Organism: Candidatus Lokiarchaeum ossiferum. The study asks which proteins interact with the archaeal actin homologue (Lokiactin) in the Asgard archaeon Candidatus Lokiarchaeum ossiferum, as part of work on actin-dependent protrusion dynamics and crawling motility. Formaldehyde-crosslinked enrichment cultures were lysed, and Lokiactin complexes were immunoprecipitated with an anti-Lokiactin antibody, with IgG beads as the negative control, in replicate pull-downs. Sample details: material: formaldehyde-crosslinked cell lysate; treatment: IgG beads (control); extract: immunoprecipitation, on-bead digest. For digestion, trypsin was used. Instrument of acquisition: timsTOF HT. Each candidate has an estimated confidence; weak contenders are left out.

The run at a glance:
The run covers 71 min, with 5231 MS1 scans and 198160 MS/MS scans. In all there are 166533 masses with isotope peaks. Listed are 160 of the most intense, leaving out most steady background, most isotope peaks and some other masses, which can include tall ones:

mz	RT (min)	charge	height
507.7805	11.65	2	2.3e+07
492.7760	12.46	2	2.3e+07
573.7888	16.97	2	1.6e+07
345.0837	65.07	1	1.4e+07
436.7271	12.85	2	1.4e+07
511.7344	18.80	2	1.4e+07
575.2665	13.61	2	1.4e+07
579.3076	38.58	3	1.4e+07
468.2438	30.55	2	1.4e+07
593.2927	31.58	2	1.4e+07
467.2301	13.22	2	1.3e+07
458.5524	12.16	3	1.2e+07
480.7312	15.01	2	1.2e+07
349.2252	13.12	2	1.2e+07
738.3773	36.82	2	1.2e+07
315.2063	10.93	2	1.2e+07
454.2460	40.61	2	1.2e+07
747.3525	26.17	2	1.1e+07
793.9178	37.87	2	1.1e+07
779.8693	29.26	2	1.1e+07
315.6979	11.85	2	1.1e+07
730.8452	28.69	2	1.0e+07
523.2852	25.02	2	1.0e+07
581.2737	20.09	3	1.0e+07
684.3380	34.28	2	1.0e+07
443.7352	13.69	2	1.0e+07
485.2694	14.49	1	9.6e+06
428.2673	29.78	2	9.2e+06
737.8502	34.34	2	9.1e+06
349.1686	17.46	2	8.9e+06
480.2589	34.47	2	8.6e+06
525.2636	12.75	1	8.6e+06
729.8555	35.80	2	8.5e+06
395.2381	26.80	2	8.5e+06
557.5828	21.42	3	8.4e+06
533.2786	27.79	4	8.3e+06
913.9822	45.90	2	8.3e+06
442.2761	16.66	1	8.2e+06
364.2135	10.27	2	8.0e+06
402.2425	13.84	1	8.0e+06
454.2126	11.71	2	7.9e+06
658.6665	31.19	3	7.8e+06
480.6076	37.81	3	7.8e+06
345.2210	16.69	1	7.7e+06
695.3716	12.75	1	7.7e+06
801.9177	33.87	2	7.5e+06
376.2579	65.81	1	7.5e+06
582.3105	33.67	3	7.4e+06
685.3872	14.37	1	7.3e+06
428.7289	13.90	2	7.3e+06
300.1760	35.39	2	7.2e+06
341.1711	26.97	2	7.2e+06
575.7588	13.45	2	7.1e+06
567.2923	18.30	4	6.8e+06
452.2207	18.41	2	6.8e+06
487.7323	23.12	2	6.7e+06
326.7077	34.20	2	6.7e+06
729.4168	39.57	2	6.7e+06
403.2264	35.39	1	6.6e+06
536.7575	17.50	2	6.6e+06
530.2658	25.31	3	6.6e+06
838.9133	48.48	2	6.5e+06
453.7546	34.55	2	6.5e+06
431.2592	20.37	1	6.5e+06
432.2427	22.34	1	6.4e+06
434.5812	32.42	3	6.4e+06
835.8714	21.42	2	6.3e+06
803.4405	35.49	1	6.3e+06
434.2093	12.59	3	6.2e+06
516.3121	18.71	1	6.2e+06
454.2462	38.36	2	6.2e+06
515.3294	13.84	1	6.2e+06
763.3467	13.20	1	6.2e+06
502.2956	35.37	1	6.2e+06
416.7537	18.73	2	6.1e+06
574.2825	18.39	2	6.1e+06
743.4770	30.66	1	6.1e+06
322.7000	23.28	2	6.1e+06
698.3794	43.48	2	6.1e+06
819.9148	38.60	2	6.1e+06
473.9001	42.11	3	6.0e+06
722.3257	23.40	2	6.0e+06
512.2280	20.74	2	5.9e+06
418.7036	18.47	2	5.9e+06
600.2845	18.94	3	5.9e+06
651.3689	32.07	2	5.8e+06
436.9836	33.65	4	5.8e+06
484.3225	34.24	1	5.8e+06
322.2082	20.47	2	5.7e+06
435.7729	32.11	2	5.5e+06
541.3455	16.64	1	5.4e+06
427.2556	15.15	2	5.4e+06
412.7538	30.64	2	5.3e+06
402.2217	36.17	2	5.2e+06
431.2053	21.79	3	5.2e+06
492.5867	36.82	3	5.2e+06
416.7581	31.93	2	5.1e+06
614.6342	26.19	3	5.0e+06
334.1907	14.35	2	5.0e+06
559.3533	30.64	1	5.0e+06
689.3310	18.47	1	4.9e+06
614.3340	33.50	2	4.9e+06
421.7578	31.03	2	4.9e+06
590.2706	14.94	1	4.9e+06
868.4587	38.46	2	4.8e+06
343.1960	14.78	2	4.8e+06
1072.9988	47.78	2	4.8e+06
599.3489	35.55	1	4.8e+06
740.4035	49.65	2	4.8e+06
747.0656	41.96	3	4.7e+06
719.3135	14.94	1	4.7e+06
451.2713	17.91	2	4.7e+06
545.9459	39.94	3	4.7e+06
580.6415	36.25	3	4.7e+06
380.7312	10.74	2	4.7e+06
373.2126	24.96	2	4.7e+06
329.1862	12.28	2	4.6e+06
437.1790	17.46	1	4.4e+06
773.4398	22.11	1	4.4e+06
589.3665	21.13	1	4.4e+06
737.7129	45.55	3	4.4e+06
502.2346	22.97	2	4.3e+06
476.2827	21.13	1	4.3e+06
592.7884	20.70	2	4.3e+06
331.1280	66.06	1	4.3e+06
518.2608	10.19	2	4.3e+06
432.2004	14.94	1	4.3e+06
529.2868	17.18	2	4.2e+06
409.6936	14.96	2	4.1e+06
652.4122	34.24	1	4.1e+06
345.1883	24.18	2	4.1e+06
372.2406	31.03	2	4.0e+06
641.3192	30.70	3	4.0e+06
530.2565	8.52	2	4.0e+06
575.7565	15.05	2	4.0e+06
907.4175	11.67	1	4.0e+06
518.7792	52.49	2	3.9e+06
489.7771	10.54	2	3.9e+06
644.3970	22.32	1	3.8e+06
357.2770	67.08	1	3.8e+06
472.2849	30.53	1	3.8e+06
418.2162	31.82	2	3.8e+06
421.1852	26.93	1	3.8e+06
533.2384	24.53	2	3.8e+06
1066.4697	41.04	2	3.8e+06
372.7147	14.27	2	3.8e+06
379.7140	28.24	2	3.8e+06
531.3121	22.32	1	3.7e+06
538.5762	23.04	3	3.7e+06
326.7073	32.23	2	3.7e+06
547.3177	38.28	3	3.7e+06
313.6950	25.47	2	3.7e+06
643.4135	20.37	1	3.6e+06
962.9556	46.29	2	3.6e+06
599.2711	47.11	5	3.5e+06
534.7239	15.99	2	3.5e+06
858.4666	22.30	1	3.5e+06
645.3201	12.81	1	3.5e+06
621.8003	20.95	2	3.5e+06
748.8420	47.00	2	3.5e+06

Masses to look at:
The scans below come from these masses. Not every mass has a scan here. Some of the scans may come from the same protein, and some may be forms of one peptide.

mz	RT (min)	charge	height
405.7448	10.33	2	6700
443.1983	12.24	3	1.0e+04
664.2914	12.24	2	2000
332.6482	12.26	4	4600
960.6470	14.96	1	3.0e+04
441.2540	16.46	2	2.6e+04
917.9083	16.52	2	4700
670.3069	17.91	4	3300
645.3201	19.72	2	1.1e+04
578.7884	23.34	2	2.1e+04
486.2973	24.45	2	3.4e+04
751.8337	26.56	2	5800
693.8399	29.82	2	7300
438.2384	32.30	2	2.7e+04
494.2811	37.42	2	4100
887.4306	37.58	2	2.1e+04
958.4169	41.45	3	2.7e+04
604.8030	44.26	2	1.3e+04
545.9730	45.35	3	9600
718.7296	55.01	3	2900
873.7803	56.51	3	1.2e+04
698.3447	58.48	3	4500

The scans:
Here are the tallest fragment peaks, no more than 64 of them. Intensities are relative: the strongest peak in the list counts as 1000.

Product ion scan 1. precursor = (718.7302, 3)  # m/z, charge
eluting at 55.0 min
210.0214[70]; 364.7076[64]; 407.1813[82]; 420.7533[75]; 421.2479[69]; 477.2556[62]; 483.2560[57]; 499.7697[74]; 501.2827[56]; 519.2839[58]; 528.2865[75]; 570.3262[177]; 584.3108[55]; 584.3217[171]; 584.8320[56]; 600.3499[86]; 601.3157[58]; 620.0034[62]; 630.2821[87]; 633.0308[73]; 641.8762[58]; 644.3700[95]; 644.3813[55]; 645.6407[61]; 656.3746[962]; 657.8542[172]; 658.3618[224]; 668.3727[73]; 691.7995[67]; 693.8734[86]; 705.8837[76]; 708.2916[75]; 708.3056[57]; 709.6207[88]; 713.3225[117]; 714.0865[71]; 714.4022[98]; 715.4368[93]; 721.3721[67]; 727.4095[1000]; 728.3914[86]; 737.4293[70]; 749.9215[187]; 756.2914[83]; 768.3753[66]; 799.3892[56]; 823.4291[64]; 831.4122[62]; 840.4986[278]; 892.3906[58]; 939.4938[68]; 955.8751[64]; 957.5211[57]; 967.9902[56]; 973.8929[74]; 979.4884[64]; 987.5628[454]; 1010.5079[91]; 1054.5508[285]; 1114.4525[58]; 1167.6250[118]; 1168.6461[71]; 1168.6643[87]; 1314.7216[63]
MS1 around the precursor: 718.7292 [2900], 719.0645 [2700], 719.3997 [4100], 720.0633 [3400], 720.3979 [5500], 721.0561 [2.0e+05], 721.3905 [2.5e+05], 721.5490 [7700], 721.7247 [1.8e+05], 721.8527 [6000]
Assignments: 727.4095 y8 | 656.3746 y7 | 987.5628 y10 | 1054.5508 b10 | 840.4986 y9 | 658.3618 b12^2+i | 749.9215 b14^2 | 657.8542 b12^2 | 584.3217 b11^2 | 1167.6250 b11 | 714.4022 b13^2 | 705.8837 b13-17^2 | 420.7533 y9^2 | 668.3727 b6 | 1314.7216 b12 | 483.2560 y5-17
Match: LRPVDSLTDGIFIAGVAQGPK
Match probability: 90%
Competing matches: none in contention
Source protein: CoB--CoM heterodisulfide reductase iron-sulfur subunit A (NEF87_000187, A0ABY6HLY6)

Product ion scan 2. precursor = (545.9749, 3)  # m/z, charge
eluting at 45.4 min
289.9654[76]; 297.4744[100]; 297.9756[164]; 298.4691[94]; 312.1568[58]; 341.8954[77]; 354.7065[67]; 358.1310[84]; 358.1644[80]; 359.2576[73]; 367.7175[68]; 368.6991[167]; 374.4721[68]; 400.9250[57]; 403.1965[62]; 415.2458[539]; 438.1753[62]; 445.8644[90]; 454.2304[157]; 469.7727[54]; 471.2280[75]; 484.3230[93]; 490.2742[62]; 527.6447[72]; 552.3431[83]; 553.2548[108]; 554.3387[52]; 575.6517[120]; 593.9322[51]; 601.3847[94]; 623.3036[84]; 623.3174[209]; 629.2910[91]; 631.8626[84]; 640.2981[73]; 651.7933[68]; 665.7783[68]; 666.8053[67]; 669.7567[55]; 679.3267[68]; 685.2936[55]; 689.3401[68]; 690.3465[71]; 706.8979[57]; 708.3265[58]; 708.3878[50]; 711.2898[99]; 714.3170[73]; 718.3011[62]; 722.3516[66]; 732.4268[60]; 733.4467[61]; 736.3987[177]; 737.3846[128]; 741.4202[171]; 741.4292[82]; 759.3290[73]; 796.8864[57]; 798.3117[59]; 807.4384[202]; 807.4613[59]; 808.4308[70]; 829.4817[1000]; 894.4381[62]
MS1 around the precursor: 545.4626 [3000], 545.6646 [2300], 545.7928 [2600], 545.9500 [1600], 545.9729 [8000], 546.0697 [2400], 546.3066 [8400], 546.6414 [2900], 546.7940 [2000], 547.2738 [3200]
Assignments: 829.4817 y7 | 415.2458 y7^2 | 623.3174 b7 | 807.4384 b9 | 736.3987 b8 | 741.4202 y14^2 | 368.6991 b8^2 | 454.2304 internal PGDIA | 601.3847 y5 | 471.2280 internal PMEI | 490.2742 b6-18 | 732.4268 y6 | 312.1568 b7^2
Match: GPAKPGDIAPMEIIVK
Match probability: 90%
Competing matches: none in contention
Source protein: Large ribosomal subunit protein uL10 (rpl10, A0ABY6HZQ0)

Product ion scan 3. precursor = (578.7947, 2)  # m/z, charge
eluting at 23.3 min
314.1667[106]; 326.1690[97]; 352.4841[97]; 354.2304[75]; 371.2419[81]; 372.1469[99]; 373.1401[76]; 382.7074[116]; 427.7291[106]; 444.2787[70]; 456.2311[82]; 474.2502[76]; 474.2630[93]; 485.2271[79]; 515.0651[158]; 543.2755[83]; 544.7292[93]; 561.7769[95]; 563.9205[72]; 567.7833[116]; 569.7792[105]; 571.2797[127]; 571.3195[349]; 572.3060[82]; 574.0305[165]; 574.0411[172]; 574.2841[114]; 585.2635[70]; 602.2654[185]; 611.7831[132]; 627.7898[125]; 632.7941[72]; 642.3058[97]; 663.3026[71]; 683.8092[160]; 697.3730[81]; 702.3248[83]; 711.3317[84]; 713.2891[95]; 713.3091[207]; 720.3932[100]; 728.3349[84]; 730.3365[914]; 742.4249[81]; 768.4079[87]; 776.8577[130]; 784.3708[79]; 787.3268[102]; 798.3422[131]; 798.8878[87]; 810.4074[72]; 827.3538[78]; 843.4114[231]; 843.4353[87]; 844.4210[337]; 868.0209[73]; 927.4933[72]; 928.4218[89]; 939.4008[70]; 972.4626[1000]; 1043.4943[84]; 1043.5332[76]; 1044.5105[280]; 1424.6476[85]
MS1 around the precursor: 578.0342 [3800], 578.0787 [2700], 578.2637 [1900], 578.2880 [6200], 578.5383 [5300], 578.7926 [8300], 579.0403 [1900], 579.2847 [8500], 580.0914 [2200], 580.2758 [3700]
Assignments: 972.4626 y8 | 730.3365 y6 | 843.4114 y7 | 713.3091 y6-17 | 602.2654 y5 | 314.1667 b3 | 569.7792 prec-18^2 | 372.1469 internal QEN | 1043.4943 y9
Match: LAEIQENPDK
Match probability: 90%
Competing matches: none in contention
Source protein: CoB--CoM heterodisulfide reductase iron-sulfur subunit A (NEF87_000187, A0ABY6HLY6)

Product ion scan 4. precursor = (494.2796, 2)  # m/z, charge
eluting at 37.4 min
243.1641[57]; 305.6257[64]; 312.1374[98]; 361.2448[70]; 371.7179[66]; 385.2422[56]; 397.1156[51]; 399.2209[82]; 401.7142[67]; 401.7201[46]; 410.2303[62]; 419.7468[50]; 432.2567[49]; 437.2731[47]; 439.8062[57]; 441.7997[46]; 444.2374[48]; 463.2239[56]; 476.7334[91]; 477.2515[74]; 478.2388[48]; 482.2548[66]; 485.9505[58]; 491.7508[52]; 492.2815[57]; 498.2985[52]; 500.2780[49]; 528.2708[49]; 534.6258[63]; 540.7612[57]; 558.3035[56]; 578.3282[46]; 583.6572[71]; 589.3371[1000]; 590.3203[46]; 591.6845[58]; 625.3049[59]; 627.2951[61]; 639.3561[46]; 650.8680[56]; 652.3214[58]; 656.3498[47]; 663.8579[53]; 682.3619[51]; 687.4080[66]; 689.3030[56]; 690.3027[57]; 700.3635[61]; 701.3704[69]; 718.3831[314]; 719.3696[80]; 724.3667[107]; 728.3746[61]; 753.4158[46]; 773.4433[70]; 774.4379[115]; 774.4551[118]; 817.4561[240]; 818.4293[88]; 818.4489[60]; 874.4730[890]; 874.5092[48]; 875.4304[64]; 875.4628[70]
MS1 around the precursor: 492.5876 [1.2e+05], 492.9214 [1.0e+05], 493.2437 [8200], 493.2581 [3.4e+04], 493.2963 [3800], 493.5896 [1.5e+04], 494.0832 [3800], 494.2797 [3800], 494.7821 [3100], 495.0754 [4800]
Assignments: 589.3371 y5 | 874.4730 y8 | 718.3831 y6 | 817.4561 y7 | 399.2209 b4 | 361.2448 y3 | 700.3635 y6-18 | 728.3746 b7 | 492.2815 y4
Match: LGVEPMTIK
Match probability: 99%
Competing matches: none in contention
Source protein: Large ribosomal subunit protein uL10 (rpl10, A0ABY6HZQ0)

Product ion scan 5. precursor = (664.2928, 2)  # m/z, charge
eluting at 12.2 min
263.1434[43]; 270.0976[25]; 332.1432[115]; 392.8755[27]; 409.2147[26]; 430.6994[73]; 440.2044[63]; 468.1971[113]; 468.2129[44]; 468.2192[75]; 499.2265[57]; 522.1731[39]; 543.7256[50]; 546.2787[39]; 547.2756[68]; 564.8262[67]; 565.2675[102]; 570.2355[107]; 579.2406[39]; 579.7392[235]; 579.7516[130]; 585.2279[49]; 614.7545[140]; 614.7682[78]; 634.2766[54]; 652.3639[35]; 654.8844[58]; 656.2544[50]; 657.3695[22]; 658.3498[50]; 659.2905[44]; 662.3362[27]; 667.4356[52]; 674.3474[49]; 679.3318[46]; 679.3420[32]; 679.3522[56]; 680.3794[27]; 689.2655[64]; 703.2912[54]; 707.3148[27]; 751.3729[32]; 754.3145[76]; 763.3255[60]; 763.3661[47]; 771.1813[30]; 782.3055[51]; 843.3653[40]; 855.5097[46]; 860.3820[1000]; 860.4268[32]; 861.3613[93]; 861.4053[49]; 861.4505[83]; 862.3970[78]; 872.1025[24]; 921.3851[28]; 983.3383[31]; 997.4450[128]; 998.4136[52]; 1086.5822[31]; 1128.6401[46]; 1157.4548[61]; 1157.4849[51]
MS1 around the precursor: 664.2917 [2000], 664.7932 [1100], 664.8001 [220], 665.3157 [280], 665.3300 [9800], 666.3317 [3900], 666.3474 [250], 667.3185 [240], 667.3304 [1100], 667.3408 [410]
Assignments: 860.3820 y7 | 614.7545 y10^2 | 997.4450 y8 | 468.1971 b4 | 754.3145 a7 | 430.6994 y7^2 | 440.2044 a4 | 763.3255 y6 | 499.2265 y8^2 | 782.3055 b7 | 1157.4849 y9 | 843.3653 y7-17 | 546.2787 y4 | 579.2406 y9^2 | 409.2147 y3
Match: VAC[+57.0215]HPGC[+57.0215]HYAR
Match probability: 99%
Competing matches: none in contention
Source protein: H(2):CoB-CoM heterodisulfide,ferredoxin reductase subunit B (NEF87_001640, A0ABY6HPB2)

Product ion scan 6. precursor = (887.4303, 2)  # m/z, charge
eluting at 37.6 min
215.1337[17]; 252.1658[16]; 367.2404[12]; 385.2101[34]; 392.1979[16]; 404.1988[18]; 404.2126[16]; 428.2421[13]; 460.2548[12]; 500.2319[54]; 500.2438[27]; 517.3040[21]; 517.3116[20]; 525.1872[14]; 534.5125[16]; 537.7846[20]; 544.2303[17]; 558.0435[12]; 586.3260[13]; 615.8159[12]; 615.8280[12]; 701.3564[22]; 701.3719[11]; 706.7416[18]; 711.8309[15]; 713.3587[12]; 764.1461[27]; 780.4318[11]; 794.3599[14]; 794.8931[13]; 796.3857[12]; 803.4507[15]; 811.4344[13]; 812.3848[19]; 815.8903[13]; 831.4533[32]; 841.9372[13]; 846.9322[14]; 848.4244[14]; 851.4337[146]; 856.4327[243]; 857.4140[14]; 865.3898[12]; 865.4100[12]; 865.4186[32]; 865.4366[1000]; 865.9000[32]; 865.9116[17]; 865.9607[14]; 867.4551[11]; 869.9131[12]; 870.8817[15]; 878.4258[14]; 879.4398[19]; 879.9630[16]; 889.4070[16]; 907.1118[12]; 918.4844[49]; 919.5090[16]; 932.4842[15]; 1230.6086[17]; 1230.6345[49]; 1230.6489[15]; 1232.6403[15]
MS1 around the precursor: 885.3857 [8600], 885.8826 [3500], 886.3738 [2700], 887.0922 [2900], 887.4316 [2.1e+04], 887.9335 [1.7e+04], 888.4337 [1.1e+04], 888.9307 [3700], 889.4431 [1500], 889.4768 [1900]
Assignments: no assignments
Match: unassigned

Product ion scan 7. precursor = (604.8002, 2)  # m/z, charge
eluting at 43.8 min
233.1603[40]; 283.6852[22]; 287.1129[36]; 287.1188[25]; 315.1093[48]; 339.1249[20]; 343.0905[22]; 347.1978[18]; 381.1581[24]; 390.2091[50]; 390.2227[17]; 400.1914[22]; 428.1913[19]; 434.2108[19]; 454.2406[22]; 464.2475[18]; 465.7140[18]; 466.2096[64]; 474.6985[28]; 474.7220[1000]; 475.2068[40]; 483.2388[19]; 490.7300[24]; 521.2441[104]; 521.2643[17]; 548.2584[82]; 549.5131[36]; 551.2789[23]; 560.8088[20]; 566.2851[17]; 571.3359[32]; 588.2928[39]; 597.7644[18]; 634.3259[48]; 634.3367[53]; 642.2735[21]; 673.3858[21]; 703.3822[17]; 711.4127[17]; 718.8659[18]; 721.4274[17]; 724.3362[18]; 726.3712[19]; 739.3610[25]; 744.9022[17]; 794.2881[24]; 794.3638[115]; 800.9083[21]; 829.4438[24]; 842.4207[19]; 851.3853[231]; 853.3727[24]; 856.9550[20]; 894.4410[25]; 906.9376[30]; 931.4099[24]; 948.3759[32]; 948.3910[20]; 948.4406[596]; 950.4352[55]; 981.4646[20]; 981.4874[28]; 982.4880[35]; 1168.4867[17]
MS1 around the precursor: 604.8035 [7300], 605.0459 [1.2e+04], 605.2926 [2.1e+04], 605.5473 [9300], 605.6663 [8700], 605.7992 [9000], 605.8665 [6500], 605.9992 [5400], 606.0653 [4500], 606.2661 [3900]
Assignments: 474.7220 y8^2 | 948.4406 y8 | 851.3853 y7 | 794.3638 y6 | 521.2441 y4 | 548.2584 y9^2 | 466.2096 y8-17^2 | 634.3367 y5 | 390.2091 y3 | 315.1093 internal PGC[+57.0215] | 233.1603 a2 | 931.4099 y8-17 | 465.7140 y8-18^2
Match: LFPGC[+57.0215]LMTNR
Match probability: 99%
Competing matches: none in contention
Source protein: H(2):CoB-CoM heterodisulfide,ferredoxin reductase subunit B (NEF87_001640, A0ABY6HPB2)

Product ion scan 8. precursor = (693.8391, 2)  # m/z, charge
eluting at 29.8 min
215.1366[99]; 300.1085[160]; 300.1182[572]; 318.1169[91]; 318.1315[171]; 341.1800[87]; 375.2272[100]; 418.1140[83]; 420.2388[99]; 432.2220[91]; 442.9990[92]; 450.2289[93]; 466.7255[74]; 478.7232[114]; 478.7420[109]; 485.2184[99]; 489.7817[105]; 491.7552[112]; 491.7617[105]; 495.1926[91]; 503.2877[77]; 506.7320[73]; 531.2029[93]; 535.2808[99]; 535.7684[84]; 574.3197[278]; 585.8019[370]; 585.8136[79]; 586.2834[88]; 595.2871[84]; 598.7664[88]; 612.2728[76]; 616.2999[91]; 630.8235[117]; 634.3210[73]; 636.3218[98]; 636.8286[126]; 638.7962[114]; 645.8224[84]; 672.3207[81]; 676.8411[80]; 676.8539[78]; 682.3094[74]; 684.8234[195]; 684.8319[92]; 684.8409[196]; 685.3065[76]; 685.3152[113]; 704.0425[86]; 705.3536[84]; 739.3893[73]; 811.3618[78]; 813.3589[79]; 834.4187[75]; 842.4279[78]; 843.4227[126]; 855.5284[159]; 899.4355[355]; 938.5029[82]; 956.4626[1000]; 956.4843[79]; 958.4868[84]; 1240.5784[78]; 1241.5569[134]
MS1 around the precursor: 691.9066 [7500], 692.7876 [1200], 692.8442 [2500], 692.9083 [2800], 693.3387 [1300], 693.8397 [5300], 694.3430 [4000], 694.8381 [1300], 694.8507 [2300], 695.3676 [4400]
Assignments: 956.4626 y9 | 300.1182 b3-18 | 585.8019 y11^2 | 899.4355 y8 | 574.3197 y5 | 318.1315 b3 | 636.8286 y12^2+i | 685.3152 prec-17^2 | 478.7420 y9^2 | 375.2272 y3 | 535.2808 y10^2 | 636.3218 y12^2 | 450.2289 y8^2 | 684.8319 prec-18^2 | 705.3536 y6 | 813.3589 b8 | 842.4279 y7 | 1240.5784 b12 | 503.2877 y4 | 612.2728 b12-17^2 | 682.3094 b7 | 506.7320 b10^2
Match: DTTIGGHMAQLDK
Match probability: 99%
Competing matches: none in contention
Source protein: CoB--CoM heterodisulfide reductase iron-sulfur subunit A (NEF87_000187, A0ABY6HLY6)

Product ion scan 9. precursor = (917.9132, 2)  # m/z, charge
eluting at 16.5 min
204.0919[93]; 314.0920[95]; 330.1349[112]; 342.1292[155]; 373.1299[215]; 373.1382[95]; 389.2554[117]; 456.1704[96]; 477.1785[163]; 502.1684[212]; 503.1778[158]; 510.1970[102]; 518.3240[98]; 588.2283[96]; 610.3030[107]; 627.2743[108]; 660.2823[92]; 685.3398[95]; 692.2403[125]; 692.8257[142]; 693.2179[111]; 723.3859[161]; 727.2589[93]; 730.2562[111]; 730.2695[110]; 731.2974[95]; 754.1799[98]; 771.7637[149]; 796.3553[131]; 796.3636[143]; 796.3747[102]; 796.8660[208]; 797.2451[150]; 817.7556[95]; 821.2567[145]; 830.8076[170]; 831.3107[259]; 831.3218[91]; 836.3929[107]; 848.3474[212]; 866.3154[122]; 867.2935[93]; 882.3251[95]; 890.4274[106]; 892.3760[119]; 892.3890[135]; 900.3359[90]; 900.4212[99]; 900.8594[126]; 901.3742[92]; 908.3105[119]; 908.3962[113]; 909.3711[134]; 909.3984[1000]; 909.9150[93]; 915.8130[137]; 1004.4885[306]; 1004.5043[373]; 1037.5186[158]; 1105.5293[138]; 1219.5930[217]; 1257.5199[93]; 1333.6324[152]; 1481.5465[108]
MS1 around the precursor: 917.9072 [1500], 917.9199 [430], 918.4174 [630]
Assignments: 909.3984 prec-17^2 | 1004.5043 y9 | 831.3107 b7 | 1219.5930 y11 | 502.1684 b4 | 796.8660 y14^2+i | 1333.6324 y12 | 796.3636 y14^2 | 1105.5293 y10 | 730.2695 b6 | 610.3030 y11^2 | 373.1382 b3 | 900.3359 b8-18
Match: DQEENNTSGTNEQQIK
Match probability: 90%
Competing matches: none in contention
Source protein: TIR domain-containing protein (NEF87_000500, A0ABY6HL17)

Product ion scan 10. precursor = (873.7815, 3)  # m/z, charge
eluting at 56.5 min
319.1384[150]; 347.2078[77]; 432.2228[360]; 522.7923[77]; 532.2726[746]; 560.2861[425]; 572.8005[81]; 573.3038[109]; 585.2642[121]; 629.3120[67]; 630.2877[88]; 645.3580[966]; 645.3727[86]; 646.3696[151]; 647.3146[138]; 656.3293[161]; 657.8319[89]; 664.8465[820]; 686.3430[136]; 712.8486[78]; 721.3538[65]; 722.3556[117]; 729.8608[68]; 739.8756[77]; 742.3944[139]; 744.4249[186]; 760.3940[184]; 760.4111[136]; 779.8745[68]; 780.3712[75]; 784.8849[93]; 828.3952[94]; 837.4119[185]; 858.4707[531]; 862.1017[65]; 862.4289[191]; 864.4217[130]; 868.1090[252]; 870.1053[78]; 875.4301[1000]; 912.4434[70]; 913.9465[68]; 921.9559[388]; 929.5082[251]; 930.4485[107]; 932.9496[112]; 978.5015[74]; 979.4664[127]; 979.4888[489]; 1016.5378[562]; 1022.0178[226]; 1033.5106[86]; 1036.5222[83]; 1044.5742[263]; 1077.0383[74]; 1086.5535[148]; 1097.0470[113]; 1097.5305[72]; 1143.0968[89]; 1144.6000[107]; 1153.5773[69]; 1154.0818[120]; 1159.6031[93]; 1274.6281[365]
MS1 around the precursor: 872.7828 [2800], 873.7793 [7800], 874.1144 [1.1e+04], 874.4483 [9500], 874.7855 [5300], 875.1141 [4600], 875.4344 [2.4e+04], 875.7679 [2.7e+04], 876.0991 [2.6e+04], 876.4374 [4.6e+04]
Assignments: no assignments
Match: unknown

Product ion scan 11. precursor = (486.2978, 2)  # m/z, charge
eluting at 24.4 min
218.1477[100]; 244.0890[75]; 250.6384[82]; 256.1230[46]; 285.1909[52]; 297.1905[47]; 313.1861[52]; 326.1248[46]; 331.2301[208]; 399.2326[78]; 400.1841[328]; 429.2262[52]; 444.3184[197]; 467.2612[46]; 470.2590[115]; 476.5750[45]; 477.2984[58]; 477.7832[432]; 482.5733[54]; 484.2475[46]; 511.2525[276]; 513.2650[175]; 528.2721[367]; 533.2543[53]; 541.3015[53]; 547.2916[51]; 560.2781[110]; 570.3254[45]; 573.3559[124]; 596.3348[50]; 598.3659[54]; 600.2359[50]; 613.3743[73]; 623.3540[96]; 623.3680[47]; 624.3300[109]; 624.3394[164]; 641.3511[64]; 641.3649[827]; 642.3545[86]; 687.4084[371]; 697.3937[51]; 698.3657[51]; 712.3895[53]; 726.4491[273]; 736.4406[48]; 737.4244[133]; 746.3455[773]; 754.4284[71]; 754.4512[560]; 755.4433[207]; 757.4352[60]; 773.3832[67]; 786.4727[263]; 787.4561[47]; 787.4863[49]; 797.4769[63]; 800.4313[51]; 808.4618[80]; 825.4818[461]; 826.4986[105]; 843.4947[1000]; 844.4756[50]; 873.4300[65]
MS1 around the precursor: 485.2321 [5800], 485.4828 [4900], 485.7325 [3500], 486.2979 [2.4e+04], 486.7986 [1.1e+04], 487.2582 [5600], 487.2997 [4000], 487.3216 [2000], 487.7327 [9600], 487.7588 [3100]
Assignments: 843.4947 y8 | 641.3649 b6 | 754.4512 b7 | 825.4818 b8 | 477.7832 prec-17^2 | 687.4084 y6 | 528.2721 b5 | 400.1841 internal GVNE | 511.2525 b5-17 | 726.4491 a7 | 786.4727 y7 | 331.2301 y3 | 444.3184 y4 | 624.3394 b6-17 | 737.4244 b7-17 | 573.3559 y5 | 470.2590 internal NEIL | 218.1477 y2 | 623.3540 b6-18 | 808.4618 b8-17 | 399.2326 b4 | 477.2984 prec-18^2 | 285.1909 b3 | 736.4406 b7-18
Match: KGVNEILAK
Match probability: 99%
Competing matches: none in contention
Source protein: H(2):CoB-CoM heterodisulfide,ferredoxin reductase subunit B (NEF87_001640, A0ABY6HPB2)

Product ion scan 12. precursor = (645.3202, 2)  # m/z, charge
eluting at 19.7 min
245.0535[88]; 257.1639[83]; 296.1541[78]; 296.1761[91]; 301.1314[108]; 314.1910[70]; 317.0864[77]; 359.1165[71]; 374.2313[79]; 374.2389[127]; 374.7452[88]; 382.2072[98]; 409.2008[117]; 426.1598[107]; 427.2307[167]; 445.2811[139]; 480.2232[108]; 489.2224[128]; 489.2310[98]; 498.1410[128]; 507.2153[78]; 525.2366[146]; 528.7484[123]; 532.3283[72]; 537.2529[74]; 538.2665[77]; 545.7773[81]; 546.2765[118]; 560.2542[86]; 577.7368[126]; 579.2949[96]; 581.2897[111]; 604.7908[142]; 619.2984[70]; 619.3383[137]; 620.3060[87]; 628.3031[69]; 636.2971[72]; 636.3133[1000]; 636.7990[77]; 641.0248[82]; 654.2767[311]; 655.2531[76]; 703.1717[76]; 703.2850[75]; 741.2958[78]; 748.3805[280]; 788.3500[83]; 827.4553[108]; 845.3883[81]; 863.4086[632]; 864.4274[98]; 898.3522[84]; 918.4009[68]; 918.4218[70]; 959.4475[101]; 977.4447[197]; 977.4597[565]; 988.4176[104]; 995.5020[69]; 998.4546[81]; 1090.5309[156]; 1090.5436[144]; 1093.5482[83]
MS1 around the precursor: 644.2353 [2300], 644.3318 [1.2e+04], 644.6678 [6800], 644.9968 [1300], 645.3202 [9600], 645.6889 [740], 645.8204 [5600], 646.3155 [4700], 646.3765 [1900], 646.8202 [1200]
Assignments: 636.3133 prec-18^2 | 863.4086 y8 | 977.4597 y9 | 654.2767 b6-17 | 748.3805 y7 | 427.2307 b4 | 525.2366 b5-17 | 1090.5436 y10 | 445.2811 y4 | 619.3383 y6 | 374.2389 y3 | 581.2897 y11^2 | 480.2232 y9-18^2 | 959.4475 y9-18 | 489.2310 y9^2 | 545.7773 y10^2 | 845.3883 y8-18 | 998.4546 b10-17 | 741.2958 b7-17 | 636.7990 prec-17^2 | 537.2529 y10-17^2
Match: QALNDESSAVQK
Match probability: 99%
Competing matches: none in contention
Source protein: TIR domain-containing protein (NEF87_000500, A0ABY6HL17)

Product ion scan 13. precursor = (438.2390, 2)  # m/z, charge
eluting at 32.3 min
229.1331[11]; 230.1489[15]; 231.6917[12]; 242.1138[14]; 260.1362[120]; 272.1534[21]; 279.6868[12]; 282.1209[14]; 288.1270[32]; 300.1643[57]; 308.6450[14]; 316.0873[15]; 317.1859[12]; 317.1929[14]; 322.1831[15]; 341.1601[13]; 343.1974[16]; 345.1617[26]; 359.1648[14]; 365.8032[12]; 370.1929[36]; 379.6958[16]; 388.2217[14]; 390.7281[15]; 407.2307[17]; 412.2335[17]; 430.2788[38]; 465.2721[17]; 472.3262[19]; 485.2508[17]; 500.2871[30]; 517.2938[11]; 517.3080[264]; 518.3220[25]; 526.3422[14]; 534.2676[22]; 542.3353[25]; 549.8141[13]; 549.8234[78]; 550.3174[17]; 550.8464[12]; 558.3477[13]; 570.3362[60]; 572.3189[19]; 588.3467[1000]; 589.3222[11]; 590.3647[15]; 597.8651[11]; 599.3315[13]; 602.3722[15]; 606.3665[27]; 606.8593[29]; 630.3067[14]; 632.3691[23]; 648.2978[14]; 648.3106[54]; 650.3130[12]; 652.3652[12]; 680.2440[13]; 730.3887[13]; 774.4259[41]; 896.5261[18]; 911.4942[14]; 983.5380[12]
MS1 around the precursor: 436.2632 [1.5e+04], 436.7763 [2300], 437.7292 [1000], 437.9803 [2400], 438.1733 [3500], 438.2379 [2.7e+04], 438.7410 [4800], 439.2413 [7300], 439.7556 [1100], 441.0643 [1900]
Assignments: 588.3467 y6 | 517.3080 y5 | 260.1362 a2 | 570.3362 y6-18 | 300.1643 y3-17 | 774.4259 y7 | 430.2788 y4 | 500.2871 y5-17 | 343.1974 internal ASLA | 317.1929 y3 | 341.1601 b3-18
Match: TWASLAAR
Match probability: 99%
Competing matches: none in contention
Source protein: H(2):CoB-CoM heterodisulfide,ferredoxin reductase subunit B (NEF87_001640, A0ABY6HPB2)

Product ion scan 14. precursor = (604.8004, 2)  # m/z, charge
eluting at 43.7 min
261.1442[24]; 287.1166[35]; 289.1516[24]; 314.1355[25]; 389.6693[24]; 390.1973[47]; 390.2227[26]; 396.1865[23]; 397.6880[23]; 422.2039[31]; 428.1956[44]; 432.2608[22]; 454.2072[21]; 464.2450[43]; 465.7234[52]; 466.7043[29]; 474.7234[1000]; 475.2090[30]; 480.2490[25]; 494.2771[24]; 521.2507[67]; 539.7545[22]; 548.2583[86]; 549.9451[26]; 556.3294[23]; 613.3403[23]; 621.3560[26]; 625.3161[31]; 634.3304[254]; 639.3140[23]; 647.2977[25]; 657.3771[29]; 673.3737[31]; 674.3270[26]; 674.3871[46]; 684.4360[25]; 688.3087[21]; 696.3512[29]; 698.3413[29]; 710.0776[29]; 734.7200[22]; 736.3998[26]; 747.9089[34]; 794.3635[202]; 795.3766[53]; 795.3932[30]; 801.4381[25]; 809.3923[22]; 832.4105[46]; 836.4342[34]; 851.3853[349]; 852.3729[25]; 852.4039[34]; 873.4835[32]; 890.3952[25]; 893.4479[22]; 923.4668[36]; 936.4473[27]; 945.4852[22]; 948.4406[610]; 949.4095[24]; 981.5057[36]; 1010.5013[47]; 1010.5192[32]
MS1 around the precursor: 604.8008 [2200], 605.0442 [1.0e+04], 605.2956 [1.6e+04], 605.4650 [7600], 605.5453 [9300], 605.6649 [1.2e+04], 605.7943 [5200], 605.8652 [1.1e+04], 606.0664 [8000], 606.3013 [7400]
Same precursor as scan 7 and at about the same time. The peaks in common include scan 7's y4, y5, y6, y7, y8, y8^2 and y9^2.
Assignments: 474.7234 y8^2 | 948.4406 y8 | 851.3853 y7 | 634.3304 y5 | 794.3635 y6 | 548.2583 y9^2 | 521.2507 y4 | 465.7234 y8-18^2 | 428.1956 internal PGC[+57.0215]L | 397.6880 y6^2
Match: LFPGC[+57.0215]LMTNR
Match probability: 99%
Competing matches: none in contention
Source protein: H(2):CoB-CoM heterodisulfide,ferredoxin reductase subunit B (NEF87_001640, A0ABY6HPB2)

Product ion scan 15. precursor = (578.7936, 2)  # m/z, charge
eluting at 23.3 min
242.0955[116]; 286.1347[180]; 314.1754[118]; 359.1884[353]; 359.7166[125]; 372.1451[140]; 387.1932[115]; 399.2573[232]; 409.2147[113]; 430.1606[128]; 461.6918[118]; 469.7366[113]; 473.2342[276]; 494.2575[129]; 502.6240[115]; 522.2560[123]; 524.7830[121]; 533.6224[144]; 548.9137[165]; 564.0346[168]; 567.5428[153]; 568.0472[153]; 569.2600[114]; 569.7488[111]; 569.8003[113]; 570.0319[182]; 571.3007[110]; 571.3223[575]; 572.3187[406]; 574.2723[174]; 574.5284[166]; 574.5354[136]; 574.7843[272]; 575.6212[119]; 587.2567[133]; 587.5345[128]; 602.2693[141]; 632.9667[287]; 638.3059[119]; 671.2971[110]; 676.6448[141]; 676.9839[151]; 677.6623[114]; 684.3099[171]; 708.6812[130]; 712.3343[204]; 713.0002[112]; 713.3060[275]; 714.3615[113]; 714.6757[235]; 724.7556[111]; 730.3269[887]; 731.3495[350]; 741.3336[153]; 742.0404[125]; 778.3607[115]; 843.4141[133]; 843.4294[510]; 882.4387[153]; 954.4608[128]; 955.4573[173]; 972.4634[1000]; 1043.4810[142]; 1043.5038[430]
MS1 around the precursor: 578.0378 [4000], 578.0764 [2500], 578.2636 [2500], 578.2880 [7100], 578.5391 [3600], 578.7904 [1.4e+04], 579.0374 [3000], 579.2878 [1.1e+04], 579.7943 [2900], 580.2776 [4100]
The same precursor as scan 3 and at about the same time. Recurring here: that scan's b3, y5, y6, y7, y8 and y9.
Assignments: 972.4634 y8 | 730.3269 y6 | 1043.5038 y9 | 359.1884 y3 | 473.2342 y4 | 713.3060 y6-17 | 712.3343 y6-18 | 602.2693 y5 | 843.4141 y7 | 954.4608 y8-18 | 522.2560 y9^2 | 314.1754 b3 | 569.8003 prec-18^2
Match: LAEIQENPDK
Match probability: 99%
Competing matches: none in contention
Source protein: CoB--CoM heterodisulfide reductase iron-sulfur subunit A (NEF87_000187, A0ABY6HLY6)

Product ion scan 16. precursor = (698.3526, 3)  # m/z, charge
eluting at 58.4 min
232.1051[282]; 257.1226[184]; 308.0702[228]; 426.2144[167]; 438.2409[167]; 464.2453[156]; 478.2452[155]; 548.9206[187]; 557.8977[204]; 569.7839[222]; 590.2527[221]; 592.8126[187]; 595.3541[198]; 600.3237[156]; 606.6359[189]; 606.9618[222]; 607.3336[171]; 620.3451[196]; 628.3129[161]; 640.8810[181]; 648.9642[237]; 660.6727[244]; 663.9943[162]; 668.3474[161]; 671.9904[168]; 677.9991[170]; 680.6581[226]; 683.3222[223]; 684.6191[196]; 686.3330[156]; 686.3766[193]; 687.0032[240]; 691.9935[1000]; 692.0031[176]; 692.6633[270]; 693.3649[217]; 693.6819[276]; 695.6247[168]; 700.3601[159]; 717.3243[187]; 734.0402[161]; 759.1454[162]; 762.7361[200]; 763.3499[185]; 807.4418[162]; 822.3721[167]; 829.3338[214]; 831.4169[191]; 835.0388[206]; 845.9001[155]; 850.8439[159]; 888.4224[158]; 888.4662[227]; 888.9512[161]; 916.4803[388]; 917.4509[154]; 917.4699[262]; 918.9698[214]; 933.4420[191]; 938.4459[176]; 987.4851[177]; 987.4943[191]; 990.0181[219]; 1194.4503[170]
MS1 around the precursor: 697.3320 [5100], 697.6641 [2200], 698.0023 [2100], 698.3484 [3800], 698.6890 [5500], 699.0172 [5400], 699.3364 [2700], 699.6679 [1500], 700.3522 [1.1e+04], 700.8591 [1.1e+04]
Assignments: 916.4803 y16^2 | 569.7839 y10^2 | 990.0181 y17^2 | 831.4169 y14^2 | 938.4459 b8-17 | 668.3474 b12-17^2 | 478.2452 b8^2
Match: NFGLSWHIINLGTYTNDK
Match probability: 60%
Competing matches: none in contention
Source protein: GTP 3',8-cyclase (NEF87_000832, A0ABY6HNS9), if the peptide is right

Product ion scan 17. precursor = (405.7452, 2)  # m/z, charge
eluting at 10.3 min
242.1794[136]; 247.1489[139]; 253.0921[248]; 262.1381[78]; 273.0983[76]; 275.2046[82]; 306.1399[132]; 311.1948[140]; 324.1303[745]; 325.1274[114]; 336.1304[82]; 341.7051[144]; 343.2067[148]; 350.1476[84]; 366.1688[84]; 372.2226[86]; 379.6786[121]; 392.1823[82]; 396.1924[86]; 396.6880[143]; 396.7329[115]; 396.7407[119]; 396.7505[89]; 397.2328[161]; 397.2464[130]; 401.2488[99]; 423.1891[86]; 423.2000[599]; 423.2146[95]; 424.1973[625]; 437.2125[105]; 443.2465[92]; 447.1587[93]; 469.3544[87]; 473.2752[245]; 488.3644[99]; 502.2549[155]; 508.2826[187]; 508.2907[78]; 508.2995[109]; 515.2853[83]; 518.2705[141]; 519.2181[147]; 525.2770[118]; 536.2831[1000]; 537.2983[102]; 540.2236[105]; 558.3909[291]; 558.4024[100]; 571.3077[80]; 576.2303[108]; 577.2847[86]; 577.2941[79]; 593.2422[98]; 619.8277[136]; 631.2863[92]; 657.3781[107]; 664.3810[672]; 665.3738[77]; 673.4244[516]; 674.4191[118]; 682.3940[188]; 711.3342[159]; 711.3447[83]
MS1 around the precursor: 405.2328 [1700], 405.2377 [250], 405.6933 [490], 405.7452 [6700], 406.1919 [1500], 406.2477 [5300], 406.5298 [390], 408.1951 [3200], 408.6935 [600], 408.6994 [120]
Assignments: 536.2831 b5 | 324.1303 b3 | 664.3810 b6 | 423.2000 b4 | 673.4244 y6 | 253.0921 b2 | 397.2328 prec-17^2 | 518.2705 b5-18 | 396.7407 prec-18^2 | 558.4024 y5 | 275.2046 y2 | 508.2907 a5
Match: HDAVLKK
Match probability: 98%
Competing matches: none in contention
Source protein: H(2):CoB-CoM heterodisulfide,ferredoxin reductase subunit B (NEF87_001640, A0ABY6HPB2)

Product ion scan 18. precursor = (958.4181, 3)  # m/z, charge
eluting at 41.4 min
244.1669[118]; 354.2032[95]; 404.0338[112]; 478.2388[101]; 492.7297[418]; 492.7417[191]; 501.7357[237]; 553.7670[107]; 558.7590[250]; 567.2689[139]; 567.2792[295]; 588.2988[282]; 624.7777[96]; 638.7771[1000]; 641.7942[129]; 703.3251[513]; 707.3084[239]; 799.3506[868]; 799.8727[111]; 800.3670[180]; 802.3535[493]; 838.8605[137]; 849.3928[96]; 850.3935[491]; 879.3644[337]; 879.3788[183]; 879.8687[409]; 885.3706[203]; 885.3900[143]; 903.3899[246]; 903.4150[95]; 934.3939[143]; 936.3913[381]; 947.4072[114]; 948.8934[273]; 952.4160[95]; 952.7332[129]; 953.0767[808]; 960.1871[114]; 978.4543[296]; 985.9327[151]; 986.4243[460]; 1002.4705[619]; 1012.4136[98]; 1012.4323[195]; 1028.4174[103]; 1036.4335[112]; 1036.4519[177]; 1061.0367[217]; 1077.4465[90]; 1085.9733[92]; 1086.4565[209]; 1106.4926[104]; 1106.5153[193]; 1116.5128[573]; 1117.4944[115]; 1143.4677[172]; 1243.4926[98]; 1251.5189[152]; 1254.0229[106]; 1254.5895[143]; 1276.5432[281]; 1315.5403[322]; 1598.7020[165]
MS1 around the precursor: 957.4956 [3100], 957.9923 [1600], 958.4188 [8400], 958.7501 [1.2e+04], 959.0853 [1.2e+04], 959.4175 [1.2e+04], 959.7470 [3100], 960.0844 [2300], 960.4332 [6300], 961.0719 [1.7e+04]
Assignments: 638.7771 b11^2 | 799.3506 y13^2 | 1002.4705 b9 | 1116.5128 b10 | 703.3251 y6 | 802.3535 b7 | 850.3935 y7 | 492.7297 b9-18^2 | 879.8687 y14^2+i | 936.3913 y15^2 | 879.3644 y14^2 | 1315.5403 b22^2 | 978.4543 y8 | 588.2988 y5 | 1276.5432 b11 | 558.7590 b10^2 | 903.3899 b8 | 707.3084 y11^2 | 501.7357 b9^2 | 1012.4323 b17^2 | 1106.5153 y9 | 1036.4519 y17^2 | 1143.4677 b19^2 | 1251.5189 b21^2 | 985.9327 y16^2 | 885.3900 b8-18 | 952.7332 prec-17^3 | 244.1669 y2 | 553.7670 y9^2 | 952.4160 prec-18^3 | 1085.9733 b18^2 | 1077.4465 b18-17^2
Match: RADADC[+57.0215]LTVNC[+57.0215]PSC[+57.0215]FQQFDSEQPK
Match probability: 99%
Competing matches: none in contention
Source protein: H(2):CoB-CoM heterodisulfide,ferredoxin reductase subunit B (NEF87_001640, A0ABY6HPB2)

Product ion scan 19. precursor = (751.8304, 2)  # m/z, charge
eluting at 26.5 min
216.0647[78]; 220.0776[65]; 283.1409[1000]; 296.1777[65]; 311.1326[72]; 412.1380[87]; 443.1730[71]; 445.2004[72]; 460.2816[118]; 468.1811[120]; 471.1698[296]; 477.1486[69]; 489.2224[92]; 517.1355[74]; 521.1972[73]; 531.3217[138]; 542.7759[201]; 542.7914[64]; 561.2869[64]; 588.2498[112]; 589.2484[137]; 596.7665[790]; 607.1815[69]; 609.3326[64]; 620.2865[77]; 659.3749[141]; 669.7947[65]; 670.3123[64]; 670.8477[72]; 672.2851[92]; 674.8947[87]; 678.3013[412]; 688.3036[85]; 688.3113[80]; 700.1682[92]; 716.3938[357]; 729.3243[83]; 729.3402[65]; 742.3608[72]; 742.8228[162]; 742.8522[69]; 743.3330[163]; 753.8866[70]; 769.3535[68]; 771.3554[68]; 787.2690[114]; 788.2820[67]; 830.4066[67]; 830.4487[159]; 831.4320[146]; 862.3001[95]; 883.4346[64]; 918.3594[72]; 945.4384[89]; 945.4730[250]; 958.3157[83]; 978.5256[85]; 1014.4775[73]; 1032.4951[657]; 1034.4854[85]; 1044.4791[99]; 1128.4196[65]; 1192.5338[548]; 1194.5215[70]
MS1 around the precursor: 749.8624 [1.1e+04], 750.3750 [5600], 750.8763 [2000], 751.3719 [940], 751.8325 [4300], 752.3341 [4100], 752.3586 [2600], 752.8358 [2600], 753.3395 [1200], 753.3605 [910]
Assignments: 283.1409 a2 | 596.7665 y11^2 | 1032.4951 y10 | 1192.5338 y11 | 678.3013 y12^2 | 716.3938 y7 | 471.1698 b3 | 945.4730 y9 | 743.3330 prec-17^2 | 742.8228 prec-18^2 | 830.4487 y8 | 659.3749 y6 | 531.3217 y5 | 460.2816 y4 | 787.2690 b6 | 588.2498 y11-17^2 | 1014.4775 y10-18 | 443.1730 a3 | 669.7947 y12-17^2
Match: FYC[+57.0215]SDNGQAEIAK
Match probability: 99%
Competing matches: none in contention
Source protein: CoB--CoM heterodisulfide reductase iron-sulfur subunit A (NEF87_000187, A0ABY6HLY6)

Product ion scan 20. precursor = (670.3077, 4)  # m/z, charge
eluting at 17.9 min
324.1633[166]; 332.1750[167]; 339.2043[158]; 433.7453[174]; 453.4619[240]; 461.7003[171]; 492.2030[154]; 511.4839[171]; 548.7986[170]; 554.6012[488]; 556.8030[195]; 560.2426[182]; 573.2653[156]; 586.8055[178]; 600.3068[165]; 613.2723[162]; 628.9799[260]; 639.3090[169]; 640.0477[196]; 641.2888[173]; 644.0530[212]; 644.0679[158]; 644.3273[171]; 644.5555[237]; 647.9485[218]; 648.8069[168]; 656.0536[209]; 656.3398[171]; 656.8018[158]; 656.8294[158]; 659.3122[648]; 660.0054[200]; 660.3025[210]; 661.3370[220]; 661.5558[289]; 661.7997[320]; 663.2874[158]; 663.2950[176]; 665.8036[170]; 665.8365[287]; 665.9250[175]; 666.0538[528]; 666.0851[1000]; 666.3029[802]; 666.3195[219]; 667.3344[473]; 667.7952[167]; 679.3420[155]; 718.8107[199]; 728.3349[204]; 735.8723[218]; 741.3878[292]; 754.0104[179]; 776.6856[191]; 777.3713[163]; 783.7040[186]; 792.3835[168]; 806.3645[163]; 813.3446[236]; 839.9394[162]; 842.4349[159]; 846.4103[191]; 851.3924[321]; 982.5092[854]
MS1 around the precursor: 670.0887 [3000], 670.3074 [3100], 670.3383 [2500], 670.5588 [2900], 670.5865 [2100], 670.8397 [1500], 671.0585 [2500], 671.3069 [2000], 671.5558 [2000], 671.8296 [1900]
Assignments: no assignments
Match: unidentified

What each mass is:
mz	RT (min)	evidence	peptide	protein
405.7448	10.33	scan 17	HDAVLKK	H(2):CoB-CoM heterodisulfide,ferredoxin reductase subunit B (A0ABY6HPB2)
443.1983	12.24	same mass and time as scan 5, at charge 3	VAC[+57.0215]HPGC[+57.0215]HYAR	H(2):CoB-CoM heterodisulfide,ferredoxin reductase subunit B (A0ABY6HPB2)
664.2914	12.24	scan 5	VAC[+57.0215]HPGC[+57.0215]HYAR	H(2):CoB-CoM heterodisulfide,ferredoxin reductase subunit B (A0ABY6HPB2)
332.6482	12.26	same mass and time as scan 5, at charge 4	VAC[+57.0215]HPGC[+57.0215]HYAR	H(2):CoB-CoM heterodisulfide,ferredoxin reductase subunit B (A0ABY6HPB2)
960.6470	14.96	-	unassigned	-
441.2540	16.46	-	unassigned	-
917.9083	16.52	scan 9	DQEENNTSGTNEQQIK	TIR domain-containing protein (A0ABY6HL17)
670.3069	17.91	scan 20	unassigned	-
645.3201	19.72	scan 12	QALNDESSAVQK	TIR domain-containing protein (A0ABY6HL17)
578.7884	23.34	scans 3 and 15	LAEIQENPDK	CoB--CoM heterodisulfide reductase iron-sulfur subunit A (A0ABY6HLY6)
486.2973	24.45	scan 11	KGVNEILAK	H(2):CoB-CoM heterodisulfide,ferredoxin reductase subunit B (A0ABY6HPB2)
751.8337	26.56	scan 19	FYC[+57.0215]SDNGQAEIAK	CoB--CoM heterodisulfide reductase iron-sulfur subunit A (A0ABY6HLY6)
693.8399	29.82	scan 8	DTTIGGHMAQLDK	CoB--CoM heterodisulfide reductase iron-sulfur subunit A (A0ABY6HLY6)
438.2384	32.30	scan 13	TWASLAAR	H(2):CoB-CoM heterodisulfide,ferredoxin reductase subunit B (A0ABY6HPB2)
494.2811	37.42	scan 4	LGVEPMTIK	rpl10
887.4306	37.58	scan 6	unassigned	-
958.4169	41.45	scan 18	RADADC[+57.0215]LTVNC[+57.0215]PSC[+57.0215]FQQFDSEQPK	H(2):CoB-CoM heterodisulfide,ferredoxin reductase subunit B (A0ABY6HPB2)
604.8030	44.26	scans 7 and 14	LFPGC[+57.0215]LMTNR	H(2):CoB-CoM heterodisulfide,ferredoxin reductase subunit B (A0ABY6HPB2)
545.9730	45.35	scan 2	GPAKPGDIAPMEIIVK	rpl10
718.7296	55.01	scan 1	LRPVDSLTDGIFIAGVAQGPK	CoB--CoM heterodisulfide reductase iron-sulfur subunit A (A0ABY6HLY6)
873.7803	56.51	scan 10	unassigned	-
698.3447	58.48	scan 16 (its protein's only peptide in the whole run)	NFGLSWHIINLGTYTNDK (uncertain)	GTP 3',8-cyclase (A0ABY6HNS9), if the peptide is right (rests on one peptide)

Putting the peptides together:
- Scans 1, 3, 8, 15 and 19: 4 peptides of CoB--CoM heterodisulfide reductase iron-sulfur subunit A (NEF87_000187, A0ABY6HLY6). These scans cover residues 58-70, 189-201, 474-483 and 541-561 of its 667 residues.
- Scans 2 and 4: 2 peptides of Large ribosomal subunit protein uL10 (rpl10, A0ABY6HZQ0). These scans cover residues 109-124 and 180-188 of its 319 residues.
- Scans 5, 7, 11, 13, 14, 17 and 18: 6 peptides of H(2):CoB-CoM heterodisulfide,ferredoxin reductase subunit B (NEF87_001640, A0ABY6HPB2). These scans cover residues 6-15, 55-62, 94-108, 148-158 and 221-244 of its 295 residues.
- Scans 9 and 12: 2 peptides of TIR domain-containing protein (NEF87_000500, A0ABY6HL17). These scans cover residues 318-329 and 377-392 of its 523 residues.